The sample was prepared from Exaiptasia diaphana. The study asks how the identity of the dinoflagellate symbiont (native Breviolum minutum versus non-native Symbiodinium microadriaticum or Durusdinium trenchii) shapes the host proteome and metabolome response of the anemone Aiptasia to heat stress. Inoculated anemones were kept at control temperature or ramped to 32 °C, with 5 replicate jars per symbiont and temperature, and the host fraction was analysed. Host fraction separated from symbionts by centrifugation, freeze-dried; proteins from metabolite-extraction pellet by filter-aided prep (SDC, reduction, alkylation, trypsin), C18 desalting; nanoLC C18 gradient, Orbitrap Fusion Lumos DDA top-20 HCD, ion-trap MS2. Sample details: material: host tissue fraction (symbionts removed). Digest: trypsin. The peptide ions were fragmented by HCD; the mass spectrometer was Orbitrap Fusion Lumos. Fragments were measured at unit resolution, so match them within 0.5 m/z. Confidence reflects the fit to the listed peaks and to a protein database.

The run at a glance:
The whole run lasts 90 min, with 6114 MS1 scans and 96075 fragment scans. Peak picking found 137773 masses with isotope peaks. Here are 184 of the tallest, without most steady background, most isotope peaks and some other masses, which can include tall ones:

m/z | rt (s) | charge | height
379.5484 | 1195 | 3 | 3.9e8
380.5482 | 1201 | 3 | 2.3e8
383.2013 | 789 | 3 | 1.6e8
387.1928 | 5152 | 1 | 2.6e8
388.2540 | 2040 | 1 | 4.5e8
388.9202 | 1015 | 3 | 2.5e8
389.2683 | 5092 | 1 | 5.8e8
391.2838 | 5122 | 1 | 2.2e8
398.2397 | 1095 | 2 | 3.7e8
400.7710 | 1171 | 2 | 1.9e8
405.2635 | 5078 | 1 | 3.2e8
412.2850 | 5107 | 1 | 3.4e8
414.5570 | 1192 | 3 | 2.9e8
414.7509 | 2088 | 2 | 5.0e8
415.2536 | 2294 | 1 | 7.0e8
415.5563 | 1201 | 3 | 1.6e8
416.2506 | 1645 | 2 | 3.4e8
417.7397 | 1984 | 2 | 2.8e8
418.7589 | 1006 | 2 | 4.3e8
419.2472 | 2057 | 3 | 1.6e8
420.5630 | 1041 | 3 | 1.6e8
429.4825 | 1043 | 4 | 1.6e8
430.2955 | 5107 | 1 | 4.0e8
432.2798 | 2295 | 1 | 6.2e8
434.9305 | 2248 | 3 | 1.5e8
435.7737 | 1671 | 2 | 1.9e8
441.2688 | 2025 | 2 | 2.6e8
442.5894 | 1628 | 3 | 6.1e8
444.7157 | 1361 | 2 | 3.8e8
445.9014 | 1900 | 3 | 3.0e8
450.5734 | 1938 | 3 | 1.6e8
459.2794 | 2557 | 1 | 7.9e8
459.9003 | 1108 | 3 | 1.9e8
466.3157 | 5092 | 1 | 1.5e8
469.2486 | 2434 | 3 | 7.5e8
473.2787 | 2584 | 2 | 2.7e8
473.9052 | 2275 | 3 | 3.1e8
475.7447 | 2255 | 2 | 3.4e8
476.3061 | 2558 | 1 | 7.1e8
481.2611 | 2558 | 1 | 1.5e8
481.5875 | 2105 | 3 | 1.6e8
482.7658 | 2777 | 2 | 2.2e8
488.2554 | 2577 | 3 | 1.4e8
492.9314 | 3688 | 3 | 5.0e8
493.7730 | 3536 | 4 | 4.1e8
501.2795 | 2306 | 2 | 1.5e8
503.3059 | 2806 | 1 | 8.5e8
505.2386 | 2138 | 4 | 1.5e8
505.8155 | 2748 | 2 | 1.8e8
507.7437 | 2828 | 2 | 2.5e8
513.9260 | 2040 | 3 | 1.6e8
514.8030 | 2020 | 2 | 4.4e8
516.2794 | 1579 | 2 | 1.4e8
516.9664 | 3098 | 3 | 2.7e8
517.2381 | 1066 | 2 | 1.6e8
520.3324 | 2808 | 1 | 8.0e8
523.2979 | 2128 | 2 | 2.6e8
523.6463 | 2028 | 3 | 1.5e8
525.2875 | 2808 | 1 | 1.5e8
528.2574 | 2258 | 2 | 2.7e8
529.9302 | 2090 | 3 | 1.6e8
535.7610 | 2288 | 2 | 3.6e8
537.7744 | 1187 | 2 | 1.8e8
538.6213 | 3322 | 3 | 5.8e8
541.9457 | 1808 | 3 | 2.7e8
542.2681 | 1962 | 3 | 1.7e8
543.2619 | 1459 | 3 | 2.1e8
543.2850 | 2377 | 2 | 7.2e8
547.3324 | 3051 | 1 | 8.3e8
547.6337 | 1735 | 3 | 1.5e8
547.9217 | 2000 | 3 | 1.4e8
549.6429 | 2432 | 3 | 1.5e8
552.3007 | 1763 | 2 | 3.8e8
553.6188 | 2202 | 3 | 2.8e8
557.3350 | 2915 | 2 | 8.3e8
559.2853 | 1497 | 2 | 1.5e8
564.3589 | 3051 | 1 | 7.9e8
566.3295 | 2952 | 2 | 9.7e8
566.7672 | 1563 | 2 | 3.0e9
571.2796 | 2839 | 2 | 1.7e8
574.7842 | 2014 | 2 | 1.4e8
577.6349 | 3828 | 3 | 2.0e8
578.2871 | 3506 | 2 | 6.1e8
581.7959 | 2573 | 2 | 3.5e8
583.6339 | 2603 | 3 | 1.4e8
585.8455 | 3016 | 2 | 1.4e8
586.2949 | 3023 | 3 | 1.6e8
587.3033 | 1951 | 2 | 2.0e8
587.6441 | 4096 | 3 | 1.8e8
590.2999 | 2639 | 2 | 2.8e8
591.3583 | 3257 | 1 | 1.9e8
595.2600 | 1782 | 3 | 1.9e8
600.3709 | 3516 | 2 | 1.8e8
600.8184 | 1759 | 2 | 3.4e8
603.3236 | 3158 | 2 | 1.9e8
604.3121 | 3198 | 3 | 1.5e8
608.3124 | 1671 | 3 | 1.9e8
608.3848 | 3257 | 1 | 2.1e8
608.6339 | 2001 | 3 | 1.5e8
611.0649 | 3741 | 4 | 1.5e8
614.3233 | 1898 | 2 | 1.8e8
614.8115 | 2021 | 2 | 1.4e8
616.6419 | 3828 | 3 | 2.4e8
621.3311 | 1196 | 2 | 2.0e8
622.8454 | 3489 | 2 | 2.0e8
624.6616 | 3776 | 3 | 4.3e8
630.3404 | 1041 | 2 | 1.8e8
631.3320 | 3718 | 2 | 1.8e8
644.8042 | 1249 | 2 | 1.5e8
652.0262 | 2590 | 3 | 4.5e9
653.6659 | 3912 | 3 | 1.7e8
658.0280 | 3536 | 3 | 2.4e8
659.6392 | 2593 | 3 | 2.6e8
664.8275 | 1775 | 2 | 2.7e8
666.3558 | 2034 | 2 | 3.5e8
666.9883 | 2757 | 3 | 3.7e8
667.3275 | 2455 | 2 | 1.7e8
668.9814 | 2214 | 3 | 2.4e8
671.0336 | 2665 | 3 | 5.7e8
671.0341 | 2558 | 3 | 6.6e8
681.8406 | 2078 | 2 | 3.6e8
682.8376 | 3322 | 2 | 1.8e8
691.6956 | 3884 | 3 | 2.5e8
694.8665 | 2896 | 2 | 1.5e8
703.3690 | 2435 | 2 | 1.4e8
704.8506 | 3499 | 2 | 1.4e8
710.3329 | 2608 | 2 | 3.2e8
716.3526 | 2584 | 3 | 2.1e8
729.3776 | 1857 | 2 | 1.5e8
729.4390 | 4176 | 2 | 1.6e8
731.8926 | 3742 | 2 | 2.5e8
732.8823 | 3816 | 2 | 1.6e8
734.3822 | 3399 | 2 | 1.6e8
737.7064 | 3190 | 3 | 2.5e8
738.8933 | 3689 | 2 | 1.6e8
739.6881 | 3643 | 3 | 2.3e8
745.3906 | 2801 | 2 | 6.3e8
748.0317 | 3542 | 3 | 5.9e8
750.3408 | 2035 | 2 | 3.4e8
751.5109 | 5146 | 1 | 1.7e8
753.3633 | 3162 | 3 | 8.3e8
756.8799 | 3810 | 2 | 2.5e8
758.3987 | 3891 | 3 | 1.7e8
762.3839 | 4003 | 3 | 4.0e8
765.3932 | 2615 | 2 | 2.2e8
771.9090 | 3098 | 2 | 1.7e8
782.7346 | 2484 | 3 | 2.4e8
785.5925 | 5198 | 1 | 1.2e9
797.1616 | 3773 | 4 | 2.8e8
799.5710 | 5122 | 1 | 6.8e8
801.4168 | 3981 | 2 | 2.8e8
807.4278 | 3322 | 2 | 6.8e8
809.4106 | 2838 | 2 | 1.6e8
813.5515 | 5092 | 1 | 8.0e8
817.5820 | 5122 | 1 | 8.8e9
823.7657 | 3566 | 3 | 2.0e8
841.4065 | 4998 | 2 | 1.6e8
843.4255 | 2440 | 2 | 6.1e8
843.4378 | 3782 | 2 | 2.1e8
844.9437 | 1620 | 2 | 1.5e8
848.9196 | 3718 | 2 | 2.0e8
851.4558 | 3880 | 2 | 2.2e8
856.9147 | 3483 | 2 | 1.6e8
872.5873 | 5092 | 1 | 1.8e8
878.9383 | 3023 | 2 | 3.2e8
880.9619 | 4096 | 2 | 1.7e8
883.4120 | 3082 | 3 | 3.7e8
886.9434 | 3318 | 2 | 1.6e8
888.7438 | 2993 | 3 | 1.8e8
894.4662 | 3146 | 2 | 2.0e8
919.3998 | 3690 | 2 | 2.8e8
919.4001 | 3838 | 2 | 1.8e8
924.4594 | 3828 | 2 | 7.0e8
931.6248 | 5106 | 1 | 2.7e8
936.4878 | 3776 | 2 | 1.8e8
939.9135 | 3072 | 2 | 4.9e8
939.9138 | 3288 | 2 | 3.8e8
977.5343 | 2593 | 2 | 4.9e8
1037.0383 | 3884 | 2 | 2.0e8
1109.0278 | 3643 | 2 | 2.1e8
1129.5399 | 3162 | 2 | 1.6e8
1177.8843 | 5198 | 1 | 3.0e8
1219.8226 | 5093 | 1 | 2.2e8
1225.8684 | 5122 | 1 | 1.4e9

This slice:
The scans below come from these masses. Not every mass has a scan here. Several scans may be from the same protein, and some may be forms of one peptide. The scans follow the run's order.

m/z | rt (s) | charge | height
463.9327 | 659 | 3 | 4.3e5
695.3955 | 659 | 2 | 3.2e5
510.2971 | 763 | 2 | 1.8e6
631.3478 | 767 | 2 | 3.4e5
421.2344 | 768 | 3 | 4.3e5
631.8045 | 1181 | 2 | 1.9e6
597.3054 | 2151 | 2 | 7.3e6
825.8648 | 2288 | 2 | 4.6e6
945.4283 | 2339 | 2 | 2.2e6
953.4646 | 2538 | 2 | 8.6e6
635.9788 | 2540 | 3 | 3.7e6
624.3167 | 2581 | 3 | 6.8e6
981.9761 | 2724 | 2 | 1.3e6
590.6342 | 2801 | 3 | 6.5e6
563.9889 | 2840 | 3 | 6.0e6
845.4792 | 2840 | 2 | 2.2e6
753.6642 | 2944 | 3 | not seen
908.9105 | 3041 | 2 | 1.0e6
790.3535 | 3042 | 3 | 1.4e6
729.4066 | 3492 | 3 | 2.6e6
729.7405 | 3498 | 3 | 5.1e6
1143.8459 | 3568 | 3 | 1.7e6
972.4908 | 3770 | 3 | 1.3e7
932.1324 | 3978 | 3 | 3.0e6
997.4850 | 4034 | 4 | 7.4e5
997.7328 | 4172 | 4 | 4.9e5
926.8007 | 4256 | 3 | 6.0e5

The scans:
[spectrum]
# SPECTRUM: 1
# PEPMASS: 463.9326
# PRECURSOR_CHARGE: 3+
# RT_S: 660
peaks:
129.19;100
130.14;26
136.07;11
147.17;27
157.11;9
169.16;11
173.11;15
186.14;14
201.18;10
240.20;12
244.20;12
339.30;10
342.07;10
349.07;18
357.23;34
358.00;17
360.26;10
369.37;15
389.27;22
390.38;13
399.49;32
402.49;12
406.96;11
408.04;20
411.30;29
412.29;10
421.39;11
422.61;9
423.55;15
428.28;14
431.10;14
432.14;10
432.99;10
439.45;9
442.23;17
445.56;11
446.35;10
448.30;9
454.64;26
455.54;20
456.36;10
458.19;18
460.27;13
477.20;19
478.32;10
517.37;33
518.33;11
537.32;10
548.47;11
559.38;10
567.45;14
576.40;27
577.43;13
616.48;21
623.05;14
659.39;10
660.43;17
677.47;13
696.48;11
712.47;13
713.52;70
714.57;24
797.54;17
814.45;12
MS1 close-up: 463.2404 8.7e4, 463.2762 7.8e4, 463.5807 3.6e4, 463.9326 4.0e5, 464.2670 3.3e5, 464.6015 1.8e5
Best candidate: KQGYVTPVKNQK
Posterior probability: 0.99
Protein: Cathepsin L (A0A913XHW7)
Peak identities:
mz,ion
147.17,y(1)
389.27,y(3)
517.37,y(4)
616.48,y(5)
713.52,y(6)
357.23,y(6)++
814.45,y(7)
408.04,y(7)++
567.45,y(10)++
576.40,b(5)
677.47,b(6)
339.30,b(6)++
240.20,b(2)-NH3
460.27,b(4)-NH3
559.38,b(5)-NH3
659.39,b(6)-H2O
129.19,y(1)-H2O or b(2)++
136.07,immonium Y
518.33,y(4) M+1
577.43,b(5) M+1
714.57,y(6) M+1

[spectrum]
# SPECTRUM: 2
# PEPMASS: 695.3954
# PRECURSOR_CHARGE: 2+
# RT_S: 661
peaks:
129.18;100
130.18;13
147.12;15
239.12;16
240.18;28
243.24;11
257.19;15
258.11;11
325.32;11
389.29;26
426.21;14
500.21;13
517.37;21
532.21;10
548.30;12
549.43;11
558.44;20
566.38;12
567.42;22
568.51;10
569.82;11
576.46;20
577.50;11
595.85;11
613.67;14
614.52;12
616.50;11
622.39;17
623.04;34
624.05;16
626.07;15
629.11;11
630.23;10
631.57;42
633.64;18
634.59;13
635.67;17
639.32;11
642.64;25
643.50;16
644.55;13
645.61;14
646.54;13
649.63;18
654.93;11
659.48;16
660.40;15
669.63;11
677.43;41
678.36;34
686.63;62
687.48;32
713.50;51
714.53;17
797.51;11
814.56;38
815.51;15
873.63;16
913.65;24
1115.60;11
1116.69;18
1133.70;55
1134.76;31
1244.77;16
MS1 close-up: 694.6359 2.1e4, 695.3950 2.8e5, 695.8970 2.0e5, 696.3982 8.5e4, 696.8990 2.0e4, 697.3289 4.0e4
Same neutral mass as scan 1, at another charge and at about the same time. Recurring here: scan 1's b(6), y(1), y(3), y(4), y(5), y(6), y(7) and y(10)++.
Best candidate: KQGYVTPVKNQK
Posterior probability: 0.99
Protein: Cathepsin L (A0A913XHW7)
Peak identities:
mz,ion
147.12,y(1)
389.29,y(3)
517.37,y(4)
616.50,y(5)
713.50,y(6)
814.56,y(7)
913.65,y(8)
1133.70,y(10)
567.42,y(10)++
631.57,y(11)++
257.19,b(2)
576.46,b(5)
677.43,b(6)
873.63,b(8)
1115.60,b(10)
129.18,y(1)-H2O
797.51,y(7)-NH3
1116.69,y(10)-NH3
1244.77,y(11)-NH3
240.18,b(2)-NH3
659.48,b(6)-H2O
548.30,a(5)
622.39,b(11)++ or y(11)-H2O++
686.63,parent-H2O++
714.53,y(6) M+1
815.51,y(7) M+1
1134.76,y(10) M+1

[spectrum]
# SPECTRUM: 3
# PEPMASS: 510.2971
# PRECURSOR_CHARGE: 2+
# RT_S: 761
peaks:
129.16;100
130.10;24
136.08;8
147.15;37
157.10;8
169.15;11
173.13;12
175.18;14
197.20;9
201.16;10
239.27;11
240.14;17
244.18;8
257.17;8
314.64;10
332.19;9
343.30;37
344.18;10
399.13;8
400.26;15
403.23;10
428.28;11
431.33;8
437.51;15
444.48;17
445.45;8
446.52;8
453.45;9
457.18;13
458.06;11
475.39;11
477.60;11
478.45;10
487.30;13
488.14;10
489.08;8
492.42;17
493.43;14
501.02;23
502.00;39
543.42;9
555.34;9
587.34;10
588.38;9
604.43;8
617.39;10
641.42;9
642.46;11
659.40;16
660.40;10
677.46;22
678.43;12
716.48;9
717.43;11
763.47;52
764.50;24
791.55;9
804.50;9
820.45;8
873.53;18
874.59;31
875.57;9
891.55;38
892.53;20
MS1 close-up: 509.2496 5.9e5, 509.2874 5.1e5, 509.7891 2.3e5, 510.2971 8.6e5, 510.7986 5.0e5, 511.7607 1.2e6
Relative to scan 1, this peptide measures about 370.20 Da lighter. Recurring here: that scan's b(6) and y(1). Moved by the same mass: scan 1's y(6) to 343.30 (y(3) here), y(7) to 444.48 (y(4) here).
Best candidate: KQGYVTPVK
Posterior probability: 0.99
Protein: Cathepsin L (A0A913XHW7)
Peak identities:
mz,ion
147.15,y(1)
343.30,y(3)
444.48,y(4)
543.42,y(5)
763.47,y(7)
891.55,y(8)
257.17,b(2)
677.46,b(6)
873.53,b(8)
129.16,y(1)-H2O
240.14,b(2)-NH3
659.40,b(6)-H2O
239.27,b(2)-H2O or b(4)++
136.08,immonium Y
678.43,b(6) M+1
764.50,y(7) M+1
892.53,y(8) M+1

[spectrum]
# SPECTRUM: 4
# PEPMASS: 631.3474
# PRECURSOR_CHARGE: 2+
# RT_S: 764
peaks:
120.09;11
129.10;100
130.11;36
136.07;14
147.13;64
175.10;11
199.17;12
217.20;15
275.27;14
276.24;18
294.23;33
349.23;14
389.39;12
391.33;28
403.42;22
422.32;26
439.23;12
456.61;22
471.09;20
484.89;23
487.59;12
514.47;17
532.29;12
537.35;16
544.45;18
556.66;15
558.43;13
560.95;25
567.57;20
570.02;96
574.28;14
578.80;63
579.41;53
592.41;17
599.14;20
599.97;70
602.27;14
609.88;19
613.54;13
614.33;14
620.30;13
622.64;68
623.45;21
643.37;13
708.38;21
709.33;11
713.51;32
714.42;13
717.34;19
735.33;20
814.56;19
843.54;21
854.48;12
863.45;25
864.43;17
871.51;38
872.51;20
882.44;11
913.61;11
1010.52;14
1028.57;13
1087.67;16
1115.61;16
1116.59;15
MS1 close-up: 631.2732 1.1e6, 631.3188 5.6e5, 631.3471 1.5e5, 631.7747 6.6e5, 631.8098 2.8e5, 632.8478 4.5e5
Against scan 1, the neutral mass is about 128.10 Da lighter. The peaks in common include scan 1's y(1), y(3), y(6), y(7) and y(10)++.
Best candidate: QGYVTPVKNQK
Posterior probability: 0.99
Protein: Cathepsin L (A0A913XHW7)
Peak identities:
mz,ion
147.13,y(1)
275.27,y(2)
389.39,y(3)
713.51,y(6)
814.56,y(7)
913.61,y(8)
567.57,y(10)++
349.23,b(3)
1115.61,b(10)
129.10,y(1)-H2O
532.29,b(5)-NH3
558.43,b(10)++ or y(10)-H2O++
622.64,parent-H2O++
136.07,immonium Y
714.42,y(6) M+1

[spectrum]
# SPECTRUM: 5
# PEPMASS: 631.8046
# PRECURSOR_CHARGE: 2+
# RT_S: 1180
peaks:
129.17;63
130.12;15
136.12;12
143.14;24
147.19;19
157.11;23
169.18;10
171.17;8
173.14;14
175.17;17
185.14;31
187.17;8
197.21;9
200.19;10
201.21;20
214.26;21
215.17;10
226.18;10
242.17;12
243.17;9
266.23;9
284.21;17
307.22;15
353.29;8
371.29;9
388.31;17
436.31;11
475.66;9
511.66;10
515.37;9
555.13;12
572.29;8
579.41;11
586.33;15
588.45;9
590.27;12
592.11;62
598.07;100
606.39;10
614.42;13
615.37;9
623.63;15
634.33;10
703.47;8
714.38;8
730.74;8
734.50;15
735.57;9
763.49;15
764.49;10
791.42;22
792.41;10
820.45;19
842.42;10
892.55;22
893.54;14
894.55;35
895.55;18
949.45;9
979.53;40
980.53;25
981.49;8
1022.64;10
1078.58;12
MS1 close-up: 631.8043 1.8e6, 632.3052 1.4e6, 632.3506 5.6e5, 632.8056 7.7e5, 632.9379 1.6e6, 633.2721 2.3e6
Best candidate: SPVSTGGAGLEC[+57.0215]K
Posterior probability: 0.99
Protein: Anoctamin (A0A913WZQ3)
Peak identities:
mz,ion
147.19,y(1)
307.22,y(2)
436.31,y(3)
606.39,y(5)
734.50,y(7)
791.42,y(8)
892.55,y(9)
979.53,y(10)
1078.58,y(11)
185.14,b(2)
284.21,b(3)
371.29,b(4)
586.33,b(7)
714.38,b(9)
129.17,y(1)-H2O
266.23,b(3)-H2O
353.29,b(4)-H2O
157.11,a(2)
588.45,y(12)++ or y(5)-H2O
735.57,y(7) M+1
792.41,y(8) M+1
893.54,y(9) M+1
980.53,y(10) M+1

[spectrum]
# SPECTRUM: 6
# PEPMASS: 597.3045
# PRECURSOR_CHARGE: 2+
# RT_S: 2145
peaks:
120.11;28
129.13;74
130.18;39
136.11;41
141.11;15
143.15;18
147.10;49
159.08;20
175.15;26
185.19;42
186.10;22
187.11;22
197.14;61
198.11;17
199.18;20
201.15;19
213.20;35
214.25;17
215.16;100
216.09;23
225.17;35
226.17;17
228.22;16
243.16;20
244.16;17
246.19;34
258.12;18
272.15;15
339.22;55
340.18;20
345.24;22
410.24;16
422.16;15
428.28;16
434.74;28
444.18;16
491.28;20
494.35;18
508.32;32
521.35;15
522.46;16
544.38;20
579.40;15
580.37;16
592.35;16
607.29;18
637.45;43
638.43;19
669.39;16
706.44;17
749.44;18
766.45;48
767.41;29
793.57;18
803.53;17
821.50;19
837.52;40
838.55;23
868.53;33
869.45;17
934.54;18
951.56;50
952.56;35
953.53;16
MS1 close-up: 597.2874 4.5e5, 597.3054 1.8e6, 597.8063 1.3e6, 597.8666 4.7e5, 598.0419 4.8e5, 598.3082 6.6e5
Best candidate: ELNAEEYVVK
Posterior probability: 0.99
Protein: Succinate-CoA ligase subunit beta (A0A913XF06)
Peak identities:
mz,ion
147.10,y(1)
246.19,y(2)
345.24,y(3)
508.32,y(4)
637.45,y(5)
766.45,y(6)
837.52,y(7)
951.56,y(8)
243.16,b(2)
428.28,b(4)
129.13,y(1)-H2O
228.22,y(2)-H2O
749.44,y(6)-NH3
934.54,y(8)-NH3
225.17,b(2)-H2O
339.22,b(3)-H2O
410.24,b(4)-H2O
669.39,b(6)-NH3
215.16,a(2)
136.11,immonium Y
638.43,y(5) M+1
767.41,y(6) M+1
838.55,y(7) M+1
952.56,y(8) M+1

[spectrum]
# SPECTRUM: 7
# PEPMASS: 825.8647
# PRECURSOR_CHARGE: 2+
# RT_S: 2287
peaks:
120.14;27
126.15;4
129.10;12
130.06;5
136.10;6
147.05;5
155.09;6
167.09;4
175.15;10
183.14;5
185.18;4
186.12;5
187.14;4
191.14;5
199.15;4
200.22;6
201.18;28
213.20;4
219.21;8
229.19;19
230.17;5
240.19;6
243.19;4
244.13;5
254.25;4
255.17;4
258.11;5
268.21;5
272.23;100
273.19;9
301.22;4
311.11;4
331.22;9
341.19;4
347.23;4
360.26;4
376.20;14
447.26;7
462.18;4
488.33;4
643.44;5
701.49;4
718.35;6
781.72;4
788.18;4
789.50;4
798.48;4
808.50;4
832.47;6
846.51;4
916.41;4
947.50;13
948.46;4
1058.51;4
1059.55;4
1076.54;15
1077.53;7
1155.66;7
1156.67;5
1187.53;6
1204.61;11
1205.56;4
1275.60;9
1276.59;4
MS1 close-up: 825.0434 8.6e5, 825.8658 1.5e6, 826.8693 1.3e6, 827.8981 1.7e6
Best candidate: DIFAQEDNTETDPR
Posterior probability: 0.99
Protein: Succinate-CoA ligase subunit beta (A0A913XF06)
Peak identities:
mz,ion
175.15,y(1)
272.23,y(2)
488.33,y(4)
718.35,y(6)
832.47,y(7)
947.50,y(8)
1076.54,y(9)
1204.61,y(10)
1275.60,y(11)
229.19,b(2)
376.20,b(3)
447.26,b(4)
254.25,y(2)-H2O
1058.51,y(9)-H2O
1059.55,y(9)-NH3
1187.53,y(10)-NH3
916.41,b(8)-NH3
201.18,a(2)
120.14,immonium F
948.46,y(8) M+1
1077.53,y(9) M+1
1205.56,y(10) M+1
1276.59,y(11) M+1

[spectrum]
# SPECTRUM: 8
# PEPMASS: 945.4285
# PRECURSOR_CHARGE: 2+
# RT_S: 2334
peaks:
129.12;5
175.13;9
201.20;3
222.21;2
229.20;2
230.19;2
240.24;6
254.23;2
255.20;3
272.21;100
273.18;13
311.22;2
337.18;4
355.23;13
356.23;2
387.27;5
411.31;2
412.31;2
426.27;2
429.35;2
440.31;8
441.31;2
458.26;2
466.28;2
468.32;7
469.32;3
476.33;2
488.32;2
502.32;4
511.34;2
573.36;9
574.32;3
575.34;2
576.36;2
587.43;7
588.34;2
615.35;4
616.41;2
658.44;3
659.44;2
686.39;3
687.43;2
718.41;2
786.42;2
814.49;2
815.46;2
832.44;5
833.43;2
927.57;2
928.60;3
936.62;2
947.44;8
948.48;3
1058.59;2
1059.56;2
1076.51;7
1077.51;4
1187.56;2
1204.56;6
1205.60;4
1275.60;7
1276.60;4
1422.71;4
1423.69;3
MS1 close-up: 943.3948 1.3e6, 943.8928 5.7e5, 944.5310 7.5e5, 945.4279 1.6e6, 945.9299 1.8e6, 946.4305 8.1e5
Compared with scan 7, this peptide measures about 239.13 Da heavier. Recurring here: that scan's y(2), y(4), y(6), y(7), y(8), y(9), y(10) and y(11). Shifted by that mass: that scan's b(2) to 468.32 (b(4) here), b(3) to 615.35 (b(5) here), b(4) to 686.39 (b(6) here).
Best candidate: [-17.0265]-QKDIFAQEDNTETDPR
Posterior probability: 0.99
Protein: Succinate-CoA ligase subunit beta (A0A913XF06)
Peak identities:
mz,ion
175.13,y(1)
272.21,y(2)
387.27,y(3)
488.32,y(4)
718.41,y(6)
832.44,y(7)
947.44,y(8)
1076.51,y(9)
1204.56,y(10)
1275.60,y(11)
1422.71,y(12)
240.24,b(2)
355.23,b(3)
468.32,b(4)
615.35,b(5)
686.39,b(6)
814.49,b(7)
254.23,y(2)-H2O
255.20,y(2)-NH3
1187.56,y(10)-NH3
222.21,b(2)-H2O
337.18,b(3)-H2O
440.31,a(4)
587.43,a(5)
658.44,a(6)
356.23,b(3) M+1
469.32,b(4) M+1
616.41,b(5) M+1
687.43,b(6) M+1
833.43,y(7) M+1
948.48,y(8) M+1
1077.51,y(9) M+1
1205.60,y(10) M+1
1276.60,y(11) M+1
1423.69,y(12) M+1

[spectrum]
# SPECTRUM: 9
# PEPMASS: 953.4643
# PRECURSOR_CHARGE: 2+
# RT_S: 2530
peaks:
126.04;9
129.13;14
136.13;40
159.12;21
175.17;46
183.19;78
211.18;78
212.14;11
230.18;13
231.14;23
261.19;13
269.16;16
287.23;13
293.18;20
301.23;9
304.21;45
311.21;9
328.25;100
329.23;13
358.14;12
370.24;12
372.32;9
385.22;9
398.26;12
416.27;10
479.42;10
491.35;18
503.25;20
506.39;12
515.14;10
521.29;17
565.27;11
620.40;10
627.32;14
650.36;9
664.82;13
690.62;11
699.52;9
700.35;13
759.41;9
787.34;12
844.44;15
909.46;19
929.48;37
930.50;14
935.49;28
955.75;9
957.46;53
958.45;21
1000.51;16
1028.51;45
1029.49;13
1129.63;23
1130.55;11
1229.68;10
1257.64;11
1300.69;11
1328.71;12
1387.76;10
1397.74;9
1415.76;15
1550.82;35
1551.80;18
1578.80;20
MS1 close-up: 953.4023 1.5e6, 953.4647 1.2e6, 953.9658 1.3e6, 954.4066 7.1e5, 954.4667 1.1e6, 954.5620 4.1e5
Best candidate: NRNNQC[+57.0215]GIATQASYPLV
Posterior probability: 0.99
Protein: Cathepsin L (A0A913XHW7)
Peak identities:
mz,ion
231.14,y(2)
328.25,y(3)
491.35,y(4)
385.22,b(3)
627.32,b(5)
787.34,b(6)
844.44,b(7)
957.46,b(8)
479.42,b(8)++
1028.51,b(9)
1129.63,b(10)
565.27,b(10)++
1257.64,b(11)
1328.71,b(12)
664.82,b(12)++
1415.76,b(13)
1578.80,b(14)
311.21,y(3)-NH3
1397.74,b(13)-H2O
929.48,a(8)
1000.51,a(9)
1300.69,a(12)
759.41,a(6) or y(7)-H2O
136.13,immonium Y
958.45,b(8) M+1
1029.49,b(9) M+1
1130.55,b(10) M+1

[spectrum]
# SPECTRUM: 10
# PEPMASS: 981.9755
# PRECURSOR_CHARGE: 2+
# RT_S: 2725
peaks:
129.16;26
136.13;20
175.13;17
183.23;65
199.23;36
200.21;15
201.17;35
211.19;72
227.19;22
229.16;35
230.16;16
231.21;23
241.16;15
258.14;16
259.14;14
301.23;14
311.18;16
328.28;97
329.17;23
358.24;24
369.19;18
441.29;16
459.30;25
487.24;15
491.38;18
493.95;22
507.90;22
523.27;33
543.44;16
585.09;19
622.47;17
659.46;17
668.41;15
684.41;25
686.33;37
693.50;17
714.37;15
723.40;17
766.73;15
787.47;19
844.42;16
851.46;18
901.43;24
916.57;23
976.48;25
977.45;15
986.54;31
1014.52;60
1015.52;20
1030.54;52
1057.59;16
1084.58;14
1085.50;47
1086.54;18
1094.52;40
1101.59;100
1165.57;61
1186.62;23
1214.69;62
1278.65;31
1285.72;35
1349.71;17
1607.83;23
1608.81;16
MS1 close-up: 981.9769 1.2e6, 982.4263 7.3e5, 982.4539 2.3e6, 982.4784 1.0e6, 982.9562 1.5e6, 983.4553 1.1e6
Against scan 9, the neutral mass is about 57.02 Da heavier. The peaks in common include scan 9's y(2), y(3) and y(4). Moved by the same mass, divided by the ion's charge: that scan's b(5) to 684.41, b(6) to 844.42, b(7) to 901.43, b(8) to 1014.52, b(8)++ to 507.90.
Best candidate: [+57.0215]-NRNNQC[+57.0215]GIATQASYPLV
Posterior probability: 0.70
Protein: Cathepsin L (A0A913XHW7), if the peptide is right
Peak identities:
mz,ion
231.21,y(2)
328.28,y(3)
491.38,y(4)
684.41,b(5)
844.42,b(6)
901.43,b(7)
1014.52,b(8)
507.90,b(8)++
1085.50,b(9)
543.44,b(9)++
1186.62,b(10)
693.50,b(12)++
311.18,b(2)-NH3
1057.59,a(9)
1607.83,a(14)
136.13,immonium Y
1015.52,b(8) M+1
1086.54,b(9) M+1

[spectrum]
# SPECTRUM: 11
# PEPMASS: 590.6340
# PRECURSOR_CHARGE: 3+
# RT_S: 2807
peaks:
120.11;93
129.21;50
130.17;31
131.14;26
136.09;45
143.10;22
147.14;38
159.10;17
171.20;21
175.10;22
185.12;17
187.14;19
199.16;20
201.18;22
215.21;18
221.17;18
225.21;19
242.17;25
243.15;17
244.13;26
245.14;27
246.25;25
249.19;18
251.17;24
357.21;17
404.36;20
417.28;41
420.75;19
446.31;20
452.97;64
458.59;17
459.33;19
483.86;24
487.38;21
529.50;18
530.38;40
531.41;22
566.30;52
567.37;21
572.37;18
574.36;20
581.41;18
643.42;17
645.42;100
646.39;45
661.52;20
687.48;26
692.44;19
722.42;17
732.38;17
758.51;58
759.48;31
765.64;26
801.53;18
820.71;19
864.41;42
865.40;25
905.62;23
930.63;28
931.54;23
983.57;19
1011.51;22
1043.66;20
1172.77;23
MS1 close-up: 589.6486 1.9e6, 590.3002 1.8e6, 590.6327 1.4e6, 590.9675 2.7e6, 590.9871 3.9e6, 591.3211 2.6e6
Best candidate: LHEGEPSNFLDLGGGVK selected as M+1
Posterior probability: 0.99
Protein: Succinate-CoA ligase subunit beta (A0A913XF06)
Peak identities:
mz,ion
147.14,y(1)
246.25,y(2)
417.28,y(5)
530.38,y(6)
645.42,y(7)
758.51,y(8)
905.62,y(9)
251.17,b(2)
566.30,b(5)
864.41,b(8)
1011.51,b(9)
129.21,y(1)-H2O
732.38,b(7)-H2O
722.42,a(7)
120.11,immonium F
567.37,b(5) M+1
646.39,y(7) M+1
759.48,y(8) M+1
865.40,b(8) M+1

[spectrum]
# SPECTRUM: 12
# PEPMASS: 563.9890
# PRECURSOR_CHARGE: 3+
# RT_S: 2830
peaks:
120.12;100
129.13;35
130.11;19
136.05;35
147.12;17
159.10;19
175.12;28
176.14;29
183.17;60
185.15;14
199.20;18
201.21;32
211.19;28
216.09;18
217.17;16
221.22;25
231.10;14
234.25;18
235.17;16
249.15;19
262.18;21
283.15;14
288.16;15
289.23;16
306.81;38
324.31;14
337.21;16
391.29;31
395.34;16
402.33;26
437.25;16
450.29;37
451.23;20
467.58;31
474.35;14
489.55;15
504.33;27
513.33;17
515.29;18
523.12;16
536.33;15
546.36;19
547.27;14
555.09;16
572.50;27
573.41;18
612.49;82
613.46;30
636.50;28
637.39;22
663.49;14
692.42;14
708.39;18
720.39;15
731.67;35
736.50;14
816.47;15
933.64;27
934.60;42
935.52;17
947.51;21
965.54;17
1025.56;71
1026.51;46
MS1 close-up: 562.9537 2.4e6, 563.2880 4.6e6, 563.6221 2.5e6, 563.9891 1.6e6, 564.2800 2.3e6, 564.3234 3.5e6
Best candidate: AQHILEESGLPIIAAK
Posterior probability: 0.99
Protein: Succinate-CoA ligase subunit beta (A0A913XF06)
Peak identities:
mz,ion
147.12,y(1)
289.23,y(3)
402.33,y(4)
515.29,y(5)
612.49,y(6)
306.81,y(6)++
337.21,b(3)
450.29,b(4)
692.42,b(6)
965.54,b(9)
129.13,y(1)-H2O
183.17,b(2)-NH3
546.36,b(5)-NH3
947.51,b(9)-H2O
613.46,y(6) M+1

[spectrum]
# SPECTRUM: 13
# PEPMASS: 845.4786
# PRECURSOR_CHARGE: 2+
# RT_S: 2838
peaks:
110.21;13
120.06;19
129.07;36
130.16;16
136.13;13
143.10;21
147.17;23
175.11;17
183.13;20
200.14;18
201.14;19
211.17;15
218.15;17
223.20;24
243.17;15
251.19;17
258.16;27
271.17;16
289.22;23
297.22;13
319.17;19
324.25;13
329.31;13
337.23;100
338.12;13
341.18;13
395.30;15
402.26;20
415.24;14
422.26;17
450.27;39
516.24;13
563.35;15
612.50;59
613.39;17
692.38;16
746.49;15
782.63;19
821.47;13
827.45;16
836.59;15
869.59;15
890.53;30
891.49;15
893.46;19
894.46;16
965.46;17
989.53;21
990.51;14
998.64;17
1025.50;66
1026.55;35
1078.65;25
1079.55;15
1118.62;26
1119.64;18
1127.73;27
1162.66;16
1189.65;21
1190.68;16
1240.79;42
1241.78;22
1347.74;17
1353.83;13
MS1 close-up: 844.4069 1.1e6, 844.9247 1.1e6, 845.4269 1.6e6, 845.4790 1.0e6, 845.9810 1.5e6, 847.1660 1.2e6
Same neutral mass as scan 12, in a different charge state and at about the same time. Shared peaks include that scan's b(3), b(4), b(6), b(9), y(1), y(3), y(4) and y(6).
Best candidate: AQHILEESGLPIIAAK
Posterior probability: 0.99
Protein: Succinate-CoA ligase subunit beta (A0A913XF06)
Peak identities:
mz,ion
147.17,y(1)
218.15,y(2)
289.22,y(3)
402.26,y(4)
612.50,y(6)
782.63,y(8)
869.59,y(9)
998.64,y(10)
1127.73,y(11)
1240.79,y(12)
1353.83,y(13)
200.14,b(2)
337.23,b(3)
450.27,b(4)
563.35,b(5)
692.38,b(6)
821.47,b(7)
965.46,b(9)
1078.65,b(10)
129.07,y(1)-H2O
201.14,y(2)-NH3
271.17,y(3)-H2O
183.13,b(2)-NH3
319.17,b(3)-H2O
890.53,b(8)-H2O
422.26,a(4)
836.59,parent-H2O++
110.21,immonium H
613.39,y(6) M+1
1079.55,b(10) M+1
1241.78,y(12) M+1

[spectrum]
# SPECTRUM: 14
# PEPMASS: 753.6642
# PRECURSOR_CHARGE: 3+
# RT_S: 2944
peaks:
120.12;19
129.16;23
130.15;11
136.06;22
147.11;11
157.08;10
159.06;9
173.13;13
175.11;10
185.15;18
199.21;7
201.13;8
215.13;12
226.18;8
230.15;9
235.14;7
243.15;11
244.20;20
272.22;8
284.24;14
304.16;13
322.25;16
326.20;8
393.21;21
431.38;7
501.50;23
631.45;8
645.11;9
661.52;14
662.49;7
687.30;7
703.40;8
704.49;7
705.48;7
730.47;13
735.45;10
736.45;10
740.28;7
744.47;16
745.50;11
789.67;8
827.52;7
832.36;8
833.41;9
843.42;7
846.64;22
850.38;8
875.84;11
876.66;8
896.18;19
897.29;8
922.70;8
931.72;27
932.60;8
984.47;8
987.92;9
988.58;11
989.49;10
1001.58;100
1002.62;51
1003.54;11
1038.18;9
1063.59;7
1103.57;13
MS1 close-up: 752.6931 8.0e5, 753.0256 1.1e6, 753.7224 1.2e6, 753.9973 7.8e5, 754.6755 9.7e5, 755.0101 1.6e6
Best candidate: QC[+57.0215]GSC[+57.0215]WAFSATGSLEGQHFK selected as M+1
Posterior probability: 0.90
Protein: Cathepsin L (A0A913XHW7)
Peak identities:
mz,ion
147.11,y(1)
431.38,y(3)
1103.57,y(10)
631.45,y(12)++
740.28,y(14)++
850.38,b(7)
129.16,y(1)-H2O
984.47,y(9)-H2O
272.22,b(2)-NH3
832.36,b(7)-H2O
833.41,y(15)++ or b(7)-NH3
120.12,immonium F
159.06,immonium W

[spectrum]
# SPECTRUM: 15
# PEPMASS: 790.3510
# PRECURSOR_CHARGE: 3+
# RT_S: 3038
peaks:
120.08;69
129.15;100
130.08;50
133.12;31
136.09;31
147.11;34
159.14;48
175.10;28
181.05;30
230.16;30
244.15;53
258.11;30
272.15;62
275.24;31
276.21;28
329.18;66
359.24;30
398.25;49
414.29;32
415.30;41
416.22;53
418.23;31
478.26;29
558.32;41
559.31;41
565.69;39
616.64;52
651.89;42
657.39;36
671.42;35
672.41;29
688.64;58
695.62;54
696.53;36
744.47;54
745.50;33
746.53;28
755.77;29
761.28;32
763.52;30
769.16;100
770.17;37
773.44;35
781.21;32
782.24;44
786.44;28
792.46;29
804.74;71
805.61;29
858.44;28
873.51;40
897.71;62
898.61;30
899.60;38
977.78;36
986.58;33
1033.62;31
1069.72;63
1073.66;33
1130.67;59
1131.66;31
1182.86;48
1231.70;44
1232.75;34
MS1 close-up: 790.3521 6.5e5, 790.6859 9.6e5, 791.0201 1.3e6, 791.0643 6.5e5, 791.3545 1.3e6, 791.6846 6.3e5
Best candidate: [-17.0265]-QC[+57.0215]GSC[+57.0215]WAFSATGSLEGQHFKK
Posterior probability: 0.99
Protein: Cathepsin L (A0A913XHW7)
Peak identities:
mz,ion
147.11,y(1)
275.24,y(2)
559.31,y(4)
744.47,y(6)
873.51,y(7)
986.58,y(8)
1073.66,y(9)
1130.67,y(10)
1231.70,y(11)
616.64,y(11)++
651.89,y(12)++
695.62,y(13)++
769.16,y(14)++
804.74,y(15)++
897.71,y(16)++
977.78,y(17)++
272.15,b(2)
329.18,b(3)
416.22,b(4)
129.15,y(1)-H2O
244.15,a(2)
120.08,immonium F
159.14,immonium W
745.50,y(6) M+1
1131.66,y(10) M+1
1232.75,y(11) M+1

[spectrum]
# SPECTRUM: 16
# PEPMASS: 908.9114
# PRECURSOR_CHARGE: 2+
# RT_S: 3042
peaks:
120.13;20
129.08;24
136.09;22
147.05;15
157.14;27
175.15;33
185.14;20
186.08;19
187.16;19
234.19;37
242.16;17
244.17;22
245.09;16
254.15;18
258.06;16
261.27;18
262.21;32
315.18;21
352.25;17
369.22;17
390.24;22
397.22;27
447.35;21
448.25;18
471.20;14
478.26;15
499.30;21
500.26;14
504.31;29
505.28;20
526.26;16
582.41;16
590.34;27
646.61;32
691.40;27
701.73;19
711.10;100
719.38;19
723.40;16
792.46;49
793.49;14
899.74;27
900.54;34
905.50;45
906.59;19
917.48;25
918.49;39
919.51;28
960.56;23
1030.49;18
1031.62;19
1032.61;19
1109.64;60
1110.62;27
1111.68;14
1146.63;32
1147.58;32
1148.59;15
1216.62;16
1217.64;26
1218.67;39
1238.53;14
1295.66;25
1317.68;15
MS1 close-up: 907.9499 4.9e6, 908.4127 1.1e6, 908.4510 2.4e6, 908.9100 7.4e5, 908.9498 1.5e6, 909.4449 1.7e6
Best candidate: NFGSDGEGFLTTAESQR selected as M+1
Posterior probability: 0.99
Protein: Anoctamin (A0A913WZQ3)
Peak identities:
mz,ion
175.15,y(1)
390.24,y(3)
590.34,y(5)
691.40,y(6)
792.46,y(7)
905.50,y(8)
1109.64,y(10)
1238.53,y(11)
1295.66,y(12)
262.21,b(2)
157.14,y(1)-H2O
244.17,b(2)-H2O
504.31,b(5)-NH3
234.19,a(2)
899.74,parent-H2O++
120.13,immonium F
793.49,y(7) M+1
906.59,y(8) M+1
1110.62,y(10) M+1

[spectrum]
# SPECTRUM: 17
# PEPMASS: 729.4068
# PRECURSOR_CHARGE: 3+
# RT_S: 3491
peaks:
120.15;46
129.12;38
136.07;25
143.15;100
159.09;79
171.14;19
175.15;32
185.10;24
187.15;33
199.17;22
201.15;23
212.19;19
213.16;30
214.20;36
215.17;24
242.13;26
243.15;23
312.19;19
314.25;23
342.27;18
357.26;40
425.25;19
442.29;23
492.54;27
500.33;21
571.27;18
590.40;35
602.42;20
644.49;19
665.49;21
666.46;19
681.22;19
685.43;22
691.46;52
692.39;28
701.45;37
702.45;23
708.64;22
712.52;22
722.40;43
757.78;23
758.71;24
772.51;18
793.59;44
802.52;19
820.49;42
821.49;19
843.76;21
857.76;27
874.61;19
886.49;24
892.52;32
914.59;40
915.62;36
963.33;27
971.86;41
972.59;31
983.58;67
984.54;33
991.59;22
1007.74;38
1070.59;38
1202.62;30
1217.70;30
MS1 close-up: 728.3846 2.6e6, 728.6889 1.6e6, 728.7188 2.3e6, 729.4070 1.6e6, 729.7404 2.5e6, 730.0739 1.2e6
Best candidate: SVQTLVVLEFSPNAPEVTKK
Posterior probability: 0.90
Protein: Anoctamin (A0A913WZQ3)
Peak identities:
mz,ion
701.45,y(6)
772.51,y(7)
886.49,y(8)
983.58,y(9)
492.54,y(9)++
1070.59,y(10)
1217.70,y(11)
187.15,b(2)
602.42,b(11)++
129.12,y(1)-H2O
991.59,y(18)-H2O++
159.09,a(2)
120.15,immonium F
984.54,y(9) M+1

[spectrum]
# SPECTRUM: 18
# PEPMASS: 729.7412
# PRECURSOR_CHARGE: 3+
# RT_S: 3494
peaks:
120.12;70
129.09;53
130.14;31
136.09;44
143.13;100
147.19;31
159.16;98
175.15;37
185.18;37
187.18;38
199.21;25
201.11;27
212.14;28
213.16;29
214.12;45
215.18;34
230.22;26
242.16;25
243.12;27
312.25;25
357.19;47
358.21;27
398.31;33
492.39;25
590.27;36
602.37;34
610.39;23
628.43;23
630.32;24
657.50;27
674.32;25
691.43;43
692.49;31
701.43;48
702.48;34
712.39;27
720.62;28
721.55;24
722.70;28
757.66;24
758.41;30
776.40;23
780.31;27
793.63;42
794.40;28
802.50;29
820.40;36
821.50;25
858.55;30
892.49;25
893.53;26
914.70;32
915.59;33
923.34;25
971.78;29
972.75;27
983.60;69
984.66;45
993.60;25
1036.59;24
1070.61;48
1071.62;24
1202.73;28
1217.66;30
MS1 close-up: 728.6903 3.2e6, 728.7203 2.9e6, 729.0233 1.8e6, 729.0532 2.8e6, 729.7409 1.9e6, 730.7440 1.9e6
Best candidate: SVQTLVVLEFSPNAPEVTKK selected as M+1
Posterior probability: 0.90
Protein: Anoctamin (A0A913WZQ3)
Peak identities:
mz,ion
147.19,y(1)
701.43,y(6)
983.60,y(9)
492.39,y(9)++
1070.61,y(10)
1217.66,y(11)
674.32,y(12)++
780.31,y(14)++
187.18,b(2)
628.43,b(6)
602.37,b(11)++
129.09,y(1)-H2O
610.39,b(6)-H2O
159.16,a(2)
120.12,immonium F
984.66,y(9) M+1
1071.62,y(10) M+1

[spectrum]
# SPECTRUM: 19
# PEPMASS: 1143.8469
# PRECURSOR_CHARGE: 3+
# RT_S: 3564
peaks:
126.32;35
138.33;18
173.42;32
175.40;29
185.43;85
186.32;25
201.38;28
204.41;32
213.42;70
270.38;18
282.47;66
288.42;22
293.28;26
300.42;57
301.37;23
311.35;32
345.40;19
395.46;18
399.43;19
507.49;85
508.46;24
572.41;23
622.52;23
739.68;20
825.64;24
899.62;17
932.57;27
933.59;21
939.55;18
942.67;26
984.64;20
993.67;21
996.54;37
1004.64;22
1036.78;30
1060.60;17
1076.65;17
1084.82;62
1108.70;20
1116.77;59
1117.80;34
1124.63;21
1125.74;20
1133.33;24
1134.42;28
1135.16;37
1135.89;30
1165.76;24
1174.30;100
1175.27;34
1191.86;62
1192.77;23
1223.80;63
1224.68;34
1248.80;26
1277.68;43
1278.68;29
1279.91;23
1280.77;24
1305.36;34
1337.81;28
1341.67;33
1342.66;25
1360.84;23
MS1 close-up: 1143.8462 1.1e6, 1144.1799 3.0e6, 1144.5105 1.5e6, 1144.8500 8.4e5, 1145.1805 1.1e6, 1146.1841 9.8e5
Best candidate: LVSLSEQNLVDC[+57.0215]STSFGNHGC[+57.0215]QGGLM[+15.9949]DNAFR
Posterior probability: 0.99
Protein: Cathepsin L (A0A913XHW7)
Peak identities:
mz,ion
175.40,y(1)
507.49,y(4)
622.52,y(5)
939.55,y(8)
996.54,y(9)
1124.63,y(10)
1341.67,y(12)
825.64,y(15)++
942.67,y(17)++
1116.77,y(20)++
1174.30,y(21)++
1223.80,y(22)++
213.42,b(2)
300.42,b(3)
984.64,b(9)
282.47,b(3)-H2O
395.46,b(4)-H2O
739.68,b(7)-H2O
185.43,a(2)
508.46,y(4) M+1
1342.66,y(12) M+1

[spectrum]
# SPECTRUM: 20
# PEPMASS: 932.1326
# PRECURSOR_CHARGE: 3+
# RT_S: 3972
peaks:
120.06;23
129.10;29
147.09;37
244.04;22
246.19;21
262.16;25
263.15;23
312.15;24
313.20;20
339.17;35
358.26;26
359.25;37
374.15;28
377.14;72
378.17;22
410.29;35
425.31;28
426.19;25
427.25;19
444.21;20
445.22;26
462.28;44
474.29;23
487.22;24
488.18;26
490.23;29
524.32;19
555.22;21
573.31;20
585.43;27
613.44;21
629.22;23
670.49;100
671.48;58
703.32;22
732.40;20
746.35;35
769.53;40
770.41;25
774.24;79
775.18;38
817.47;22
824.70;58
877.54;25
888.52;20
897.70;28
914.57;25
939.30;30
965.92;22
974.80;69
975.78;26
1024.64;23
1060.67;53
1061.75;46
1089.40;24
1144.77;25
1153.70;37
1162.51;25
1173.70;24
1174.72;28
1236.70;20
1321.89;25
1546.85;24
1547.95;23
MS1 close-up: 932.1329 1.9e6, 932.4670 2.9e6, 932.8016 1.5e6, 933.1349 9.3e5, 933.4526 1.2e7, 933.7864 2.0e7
Best candidate: GGM[+15.9949]DIEEVANDTPEFIYKVPVDIVK
Posterior probability: 0.99
Protein: Succinate-CoA ligase subunit beta (A0A913XF06)
Peak identities:
mz,ion
147.09,y(1)
246.19,y(2)
359.25,y(3)
474.29,y(4)
573.31,y(5)
670.49,y(6)
769.53,y(7)
897.70,y(8)
1060.67,y(9)
1173.70,y(10)
1546.85,y(13)
774.24,y(13)++
824.70,y(14)++
939.30,y(16)++
974.80,y(17)++
262.16,b(3)
377.14,b(4)
490.23,b(5)
129.10,y(1)-H2O
244.04,b(3)-H2O
462.28,a(5)
120.06,immonium F
378.17,b(4) M+1
770.41,y(7) M+1
1547.95,y(13) M+1

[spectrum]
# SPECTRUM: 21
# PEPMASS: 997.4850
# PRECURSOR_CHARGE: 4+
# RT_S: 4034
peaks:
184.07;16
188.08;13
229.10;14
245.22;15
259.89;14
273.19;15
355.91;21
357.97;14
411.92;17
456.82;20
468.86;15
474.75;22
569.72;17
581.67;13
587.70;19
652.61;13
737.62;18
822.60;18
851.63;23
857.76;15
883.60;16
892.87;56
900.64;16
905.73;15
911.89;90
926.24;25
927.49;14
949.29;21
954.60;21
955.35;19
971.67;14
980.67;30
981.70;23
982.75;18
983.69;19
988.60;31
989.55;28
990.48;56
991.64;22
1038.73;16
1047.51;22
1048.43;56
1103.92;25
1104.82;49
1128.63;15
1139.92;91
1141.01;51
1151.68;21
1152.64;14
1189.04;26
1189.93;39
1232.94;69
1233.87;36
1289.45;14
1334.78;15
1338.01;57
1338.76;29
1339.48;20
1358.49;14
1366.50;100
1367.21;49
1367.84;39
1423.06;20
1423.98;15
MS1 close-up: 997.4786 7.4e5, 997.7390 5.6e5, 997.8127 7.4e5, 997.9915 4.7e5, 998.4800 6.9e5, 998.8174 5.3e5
Best candidate: GSEEALQNAAATIGPISVAIDAGHSSFQLYHNGVYNER
Posterior probability: 0.99
Protein: Cathepsin L (A0A913XHW7)
Peak identities:
mz,ion
851.63,y(7)
988.60,y(8)
1151.68,y(9)
1103.92,y(19)++
1139.92,y(20)++
1189.04,y(21)++
1232.94,y(22)++
1338.01,y(24)++
1366.50,y(25)++
1423.06,y(26)++
1289.45,y(23)++ or b(27)-H2O++
1152.64,y(9) M+1

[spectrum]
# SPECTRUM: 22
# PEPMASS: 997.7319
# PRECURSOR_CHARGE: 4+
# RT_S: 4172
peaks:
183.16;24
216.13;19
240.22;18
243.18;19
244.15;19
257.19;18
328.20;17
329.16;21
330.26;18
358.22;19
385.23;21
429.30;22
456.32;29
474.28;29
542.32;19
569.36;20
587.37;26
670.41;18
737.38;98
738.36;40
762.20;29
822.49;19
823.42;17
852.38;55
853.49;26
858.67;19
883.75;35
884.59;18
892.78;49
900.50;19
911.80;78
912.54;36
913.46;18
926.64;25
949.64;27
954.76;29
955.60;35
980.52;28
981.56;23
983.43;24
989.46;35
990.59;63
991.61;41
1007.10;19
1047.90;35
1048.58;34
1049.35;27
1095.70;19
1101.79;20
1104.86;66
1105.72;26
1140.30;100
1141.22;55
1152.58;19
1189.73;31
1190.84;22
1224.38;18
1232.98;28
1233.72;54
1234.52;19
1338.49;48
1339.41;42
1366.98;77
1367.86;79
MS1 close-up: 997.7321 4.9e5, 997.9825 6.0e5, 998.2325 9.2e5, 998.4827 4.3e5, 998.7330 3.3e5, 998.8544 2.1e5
Against scan 21, this peptide measures about 0.99 Da heavier. Recurring here: scan 21's y(20)++, y(24)++ and y(25)++.
Best candidate: GSEEALQNAAATIGPISVAIDAGHSSFQLYHN[+0.9840]GVYNER
Posterior probability: 0.85
Alternatives: GSEEALQNAAATIGPISVAIDAGHSSFQLYHNGVYN[+0.9840]ER - 0.05
These differ only in where the modification sits.
Protein: Cathepsin L (A0A913XHW7)
Peak identities, assuming the first:
mz,ion
737.38,y(6)
852.38,y(7)
989.46,y(8)
1152.58,y(9)
926.64,y(15)++
990.59,y(17)++
1104.86,y(19)++
1140.30,y(20)++
1189.73,y(21)++
822.49,y(22)+++
1338.49,y(24)++
892.78,y(24)+++
1366.98,y(25)++
911.80,y(25)+++
474.28,b(5)
587.37,b(6)
900.50,b(9)
1095.70,y(19)-H2O++
385.23,b(4)-H2O
456.32,b(5)-H2O
569.36,b(6)-H2O
1232.98,y(22)++ or y(35)-H2O+++
738.36,y(6) M+1
853.49,y(7) M+1

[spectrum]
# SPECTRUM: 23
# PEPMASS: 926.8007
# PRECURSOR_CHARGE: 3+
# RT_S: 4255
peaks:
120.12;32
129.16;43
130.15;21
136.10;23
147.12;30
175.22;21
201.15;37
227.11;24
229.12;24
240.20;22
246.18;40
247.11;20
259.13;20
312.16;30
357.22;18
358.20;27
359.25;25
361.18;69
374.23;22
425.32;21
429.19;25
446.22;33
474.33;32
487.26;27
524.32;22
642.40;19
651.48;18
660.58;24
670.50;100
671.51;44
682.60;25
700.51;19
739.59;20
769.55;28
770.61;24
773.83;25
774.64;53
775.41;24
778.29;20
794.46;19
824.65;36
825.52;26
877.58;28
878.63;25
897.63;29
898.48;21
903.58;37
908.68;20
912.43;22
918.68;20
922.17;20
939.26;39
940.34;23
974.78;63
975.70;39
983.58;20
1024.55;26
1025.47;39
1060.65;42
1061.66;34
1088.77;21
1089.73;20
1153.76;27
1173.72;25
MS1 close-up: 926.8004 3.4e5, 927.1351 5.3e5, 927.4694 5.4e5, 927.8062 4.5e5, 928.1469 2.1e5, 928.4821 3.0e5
Relative to scan 20, this peptide measures about 16.00 Da lighter. The peaks in common include scan 20's y(6), y(7), y(8), y(9), y(10), y(14)++, y(16)++ and y(17)++. Moved by the same mass: scan 20's b(4) to 361.18.
Best candidate: GGMDIEEVANDTPEFIYKVPVDIVK
Posterior probability: 0.99
Protein: Succinate-CoA ligase subunit beta (A0A913XF06)
Peak identities:
mz,ion
147.12,y(1)
474.33,y(4)
670.50,y(6)
769.55,y(7)
897.63,y(8)
1060.65,y(9)
1173.72,y(10)
824.65,y(14)++
939.26,y(16)++
974.78,y(17)++
1024.55,y(18)++
1088.77,y(19)++
361.18,b(4)
129.16,y(1)-H2O
794.46,b(15)-H2O++
446.22,a(5)
246.18,b(3) or y(2)
120.12,immonium F
136.10,immonium Y
671.51,y(6) M+1
898.48,y(8) M+1
1061.66,y(9) M+1

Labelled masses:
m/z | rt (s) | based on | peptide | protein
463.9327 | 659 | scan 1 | KQGYVTPVKNQK | Cathepsin L (A0A913XHW7)
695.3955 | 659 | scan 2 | KQGYVTPVKNQK | Cathepsin L (A0A913XHW7)
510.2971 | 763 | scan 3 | KQGYVTPVK | Cathepsin L (A0A913XHW7)
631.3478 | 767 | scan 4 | QGYVTPVKNQK | Cathepsin L (A0A913XHW7)
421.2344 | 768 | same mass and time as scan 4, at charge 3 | QGYVTPVKNQK | Cathepsin L (A0A913XHW7)
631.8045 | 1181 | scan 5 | SPVSTGGAGLEC[+57.0215]K | Anoctamin (A0A913WZQ3)
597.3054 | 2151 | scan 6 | ELNAEEYVVK | Succinate-CoA ligase subunit beta (A0A913XF06)
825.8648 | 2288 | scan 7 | DIFAQEDNTETDPR | Succinate-CoA ligase subunit beta (A0A913XF06)
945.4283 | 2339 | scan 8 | [-17.0265]-QKDIFAQEDNTETDPR | Succinate-CoA ligase subunit beta (A0A913XF06)
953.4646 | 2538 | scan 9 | NRNNQC[+57.0215]GIATQASYPLV | Cathepsin L (A0A913XHW7)
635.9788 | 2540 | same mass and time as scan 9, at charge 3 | NRNNQC[+57.0215]GIATQASYPLV | Cathepsin L (A0A913XHW7)
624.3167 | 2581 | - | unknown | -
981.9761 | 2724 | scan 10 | [+57.0215]-NRNNQC[+57.0215]GIATQASYPLV (uncertain) | Cathepsin L (A0A913XHW7), if the peptide is right
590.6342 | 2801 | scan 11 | LHEGEPSNFLDLGGGVK selected as M+1 | Succinate-CoA ligase subunit beta (A0A913XF06)
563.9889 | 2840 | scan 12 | AQHILEESGLPIIAAK | Succinate-CoA ligase subunit beta (A0A913XF06)
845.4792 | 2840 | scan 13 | AQHILEESGLPIIAAK | Succinate-CoA ligase subunit beta (A0A913XF06)
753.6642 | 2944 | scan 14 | QC[+57.0215]GSC[+57.0215]WAFSATGSLEGQHFK selected as M+1 | Cathepsin L (A0A913XHW7)
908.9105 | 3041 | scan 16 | NFGSDGEGFLTTAESQR selected as M+1 | Anoctamin (A0A913WZQ3)
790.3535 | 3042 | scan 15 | [-17.0265]-QC[+57.0215]GSC[+57.0215]WAFSATGSLEGQHFKK | Cathepsin L (A0A913XHW7)
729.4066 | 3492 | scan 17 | SVQTLVVLEFSPNAPEVTKK | Anoctamin (A0A913WZQ3)
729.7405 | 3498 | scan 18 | SVQTLVVLEFSPNAPEVTKK selected as M+1 | Anoctamin (A0A913WZQ3)
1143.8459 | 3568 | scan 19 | LVSLSEQNLVDC[+57.0215]STSFGNHGC[+57.0215]QGGLM[+15.9949]DNAFR | Cathepsin L (A0A913XHW7)
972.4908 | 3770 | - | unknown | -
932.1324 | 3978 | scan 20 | GGM[+15.9949]DIEEVANDTPEFIYKVPVDIVK | Succinate-CoA ligase subunit beta (A0A913XF06)
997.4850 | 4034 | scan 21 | GSEEALQNAAATIGPISVAIDAGHSSFQLYHNGVYNER | Cathepsin L (A0A913XHW7)
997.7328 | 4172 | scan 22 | GSEEALQNAAATIGPISVAIDAGHSSFQLYHN[+0.9840]GVYNER (site uncertain) | Cathepsin L (A0A913XHW7)
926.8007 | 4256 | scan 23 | GGMDIEEVANDTPEFIYKVPVDIVK | Succinate-CoA ligase subunit beta (A0A913XF06)

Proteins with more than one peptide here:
- Scans 1, 2, 3, 4, 9, 14, 15, 19, 21 and 22: 8 peptides of Cathepsin L (A0A913XHW7). These scans cover residues 117-149, 153-183, 226-263 and 309-325 of its 325 residues. Scan 10 may belong here too.
- Scans 5, 16, 17 and 18: 3 peptides of Anoctamin (A0A913WZQ3). These scans cover residues 16-35, 43-55 and 107-123 of its 654 residues.
- Scans 6, 7, 8, 11, 12, 13, 20 and 23: 6 peptides of Succinate-CoA ligase subunit beta (A0A913XF06). These scans cover residues 17-26, 116-140, 213-228, 265-281 and 344-359 of its 374 residues.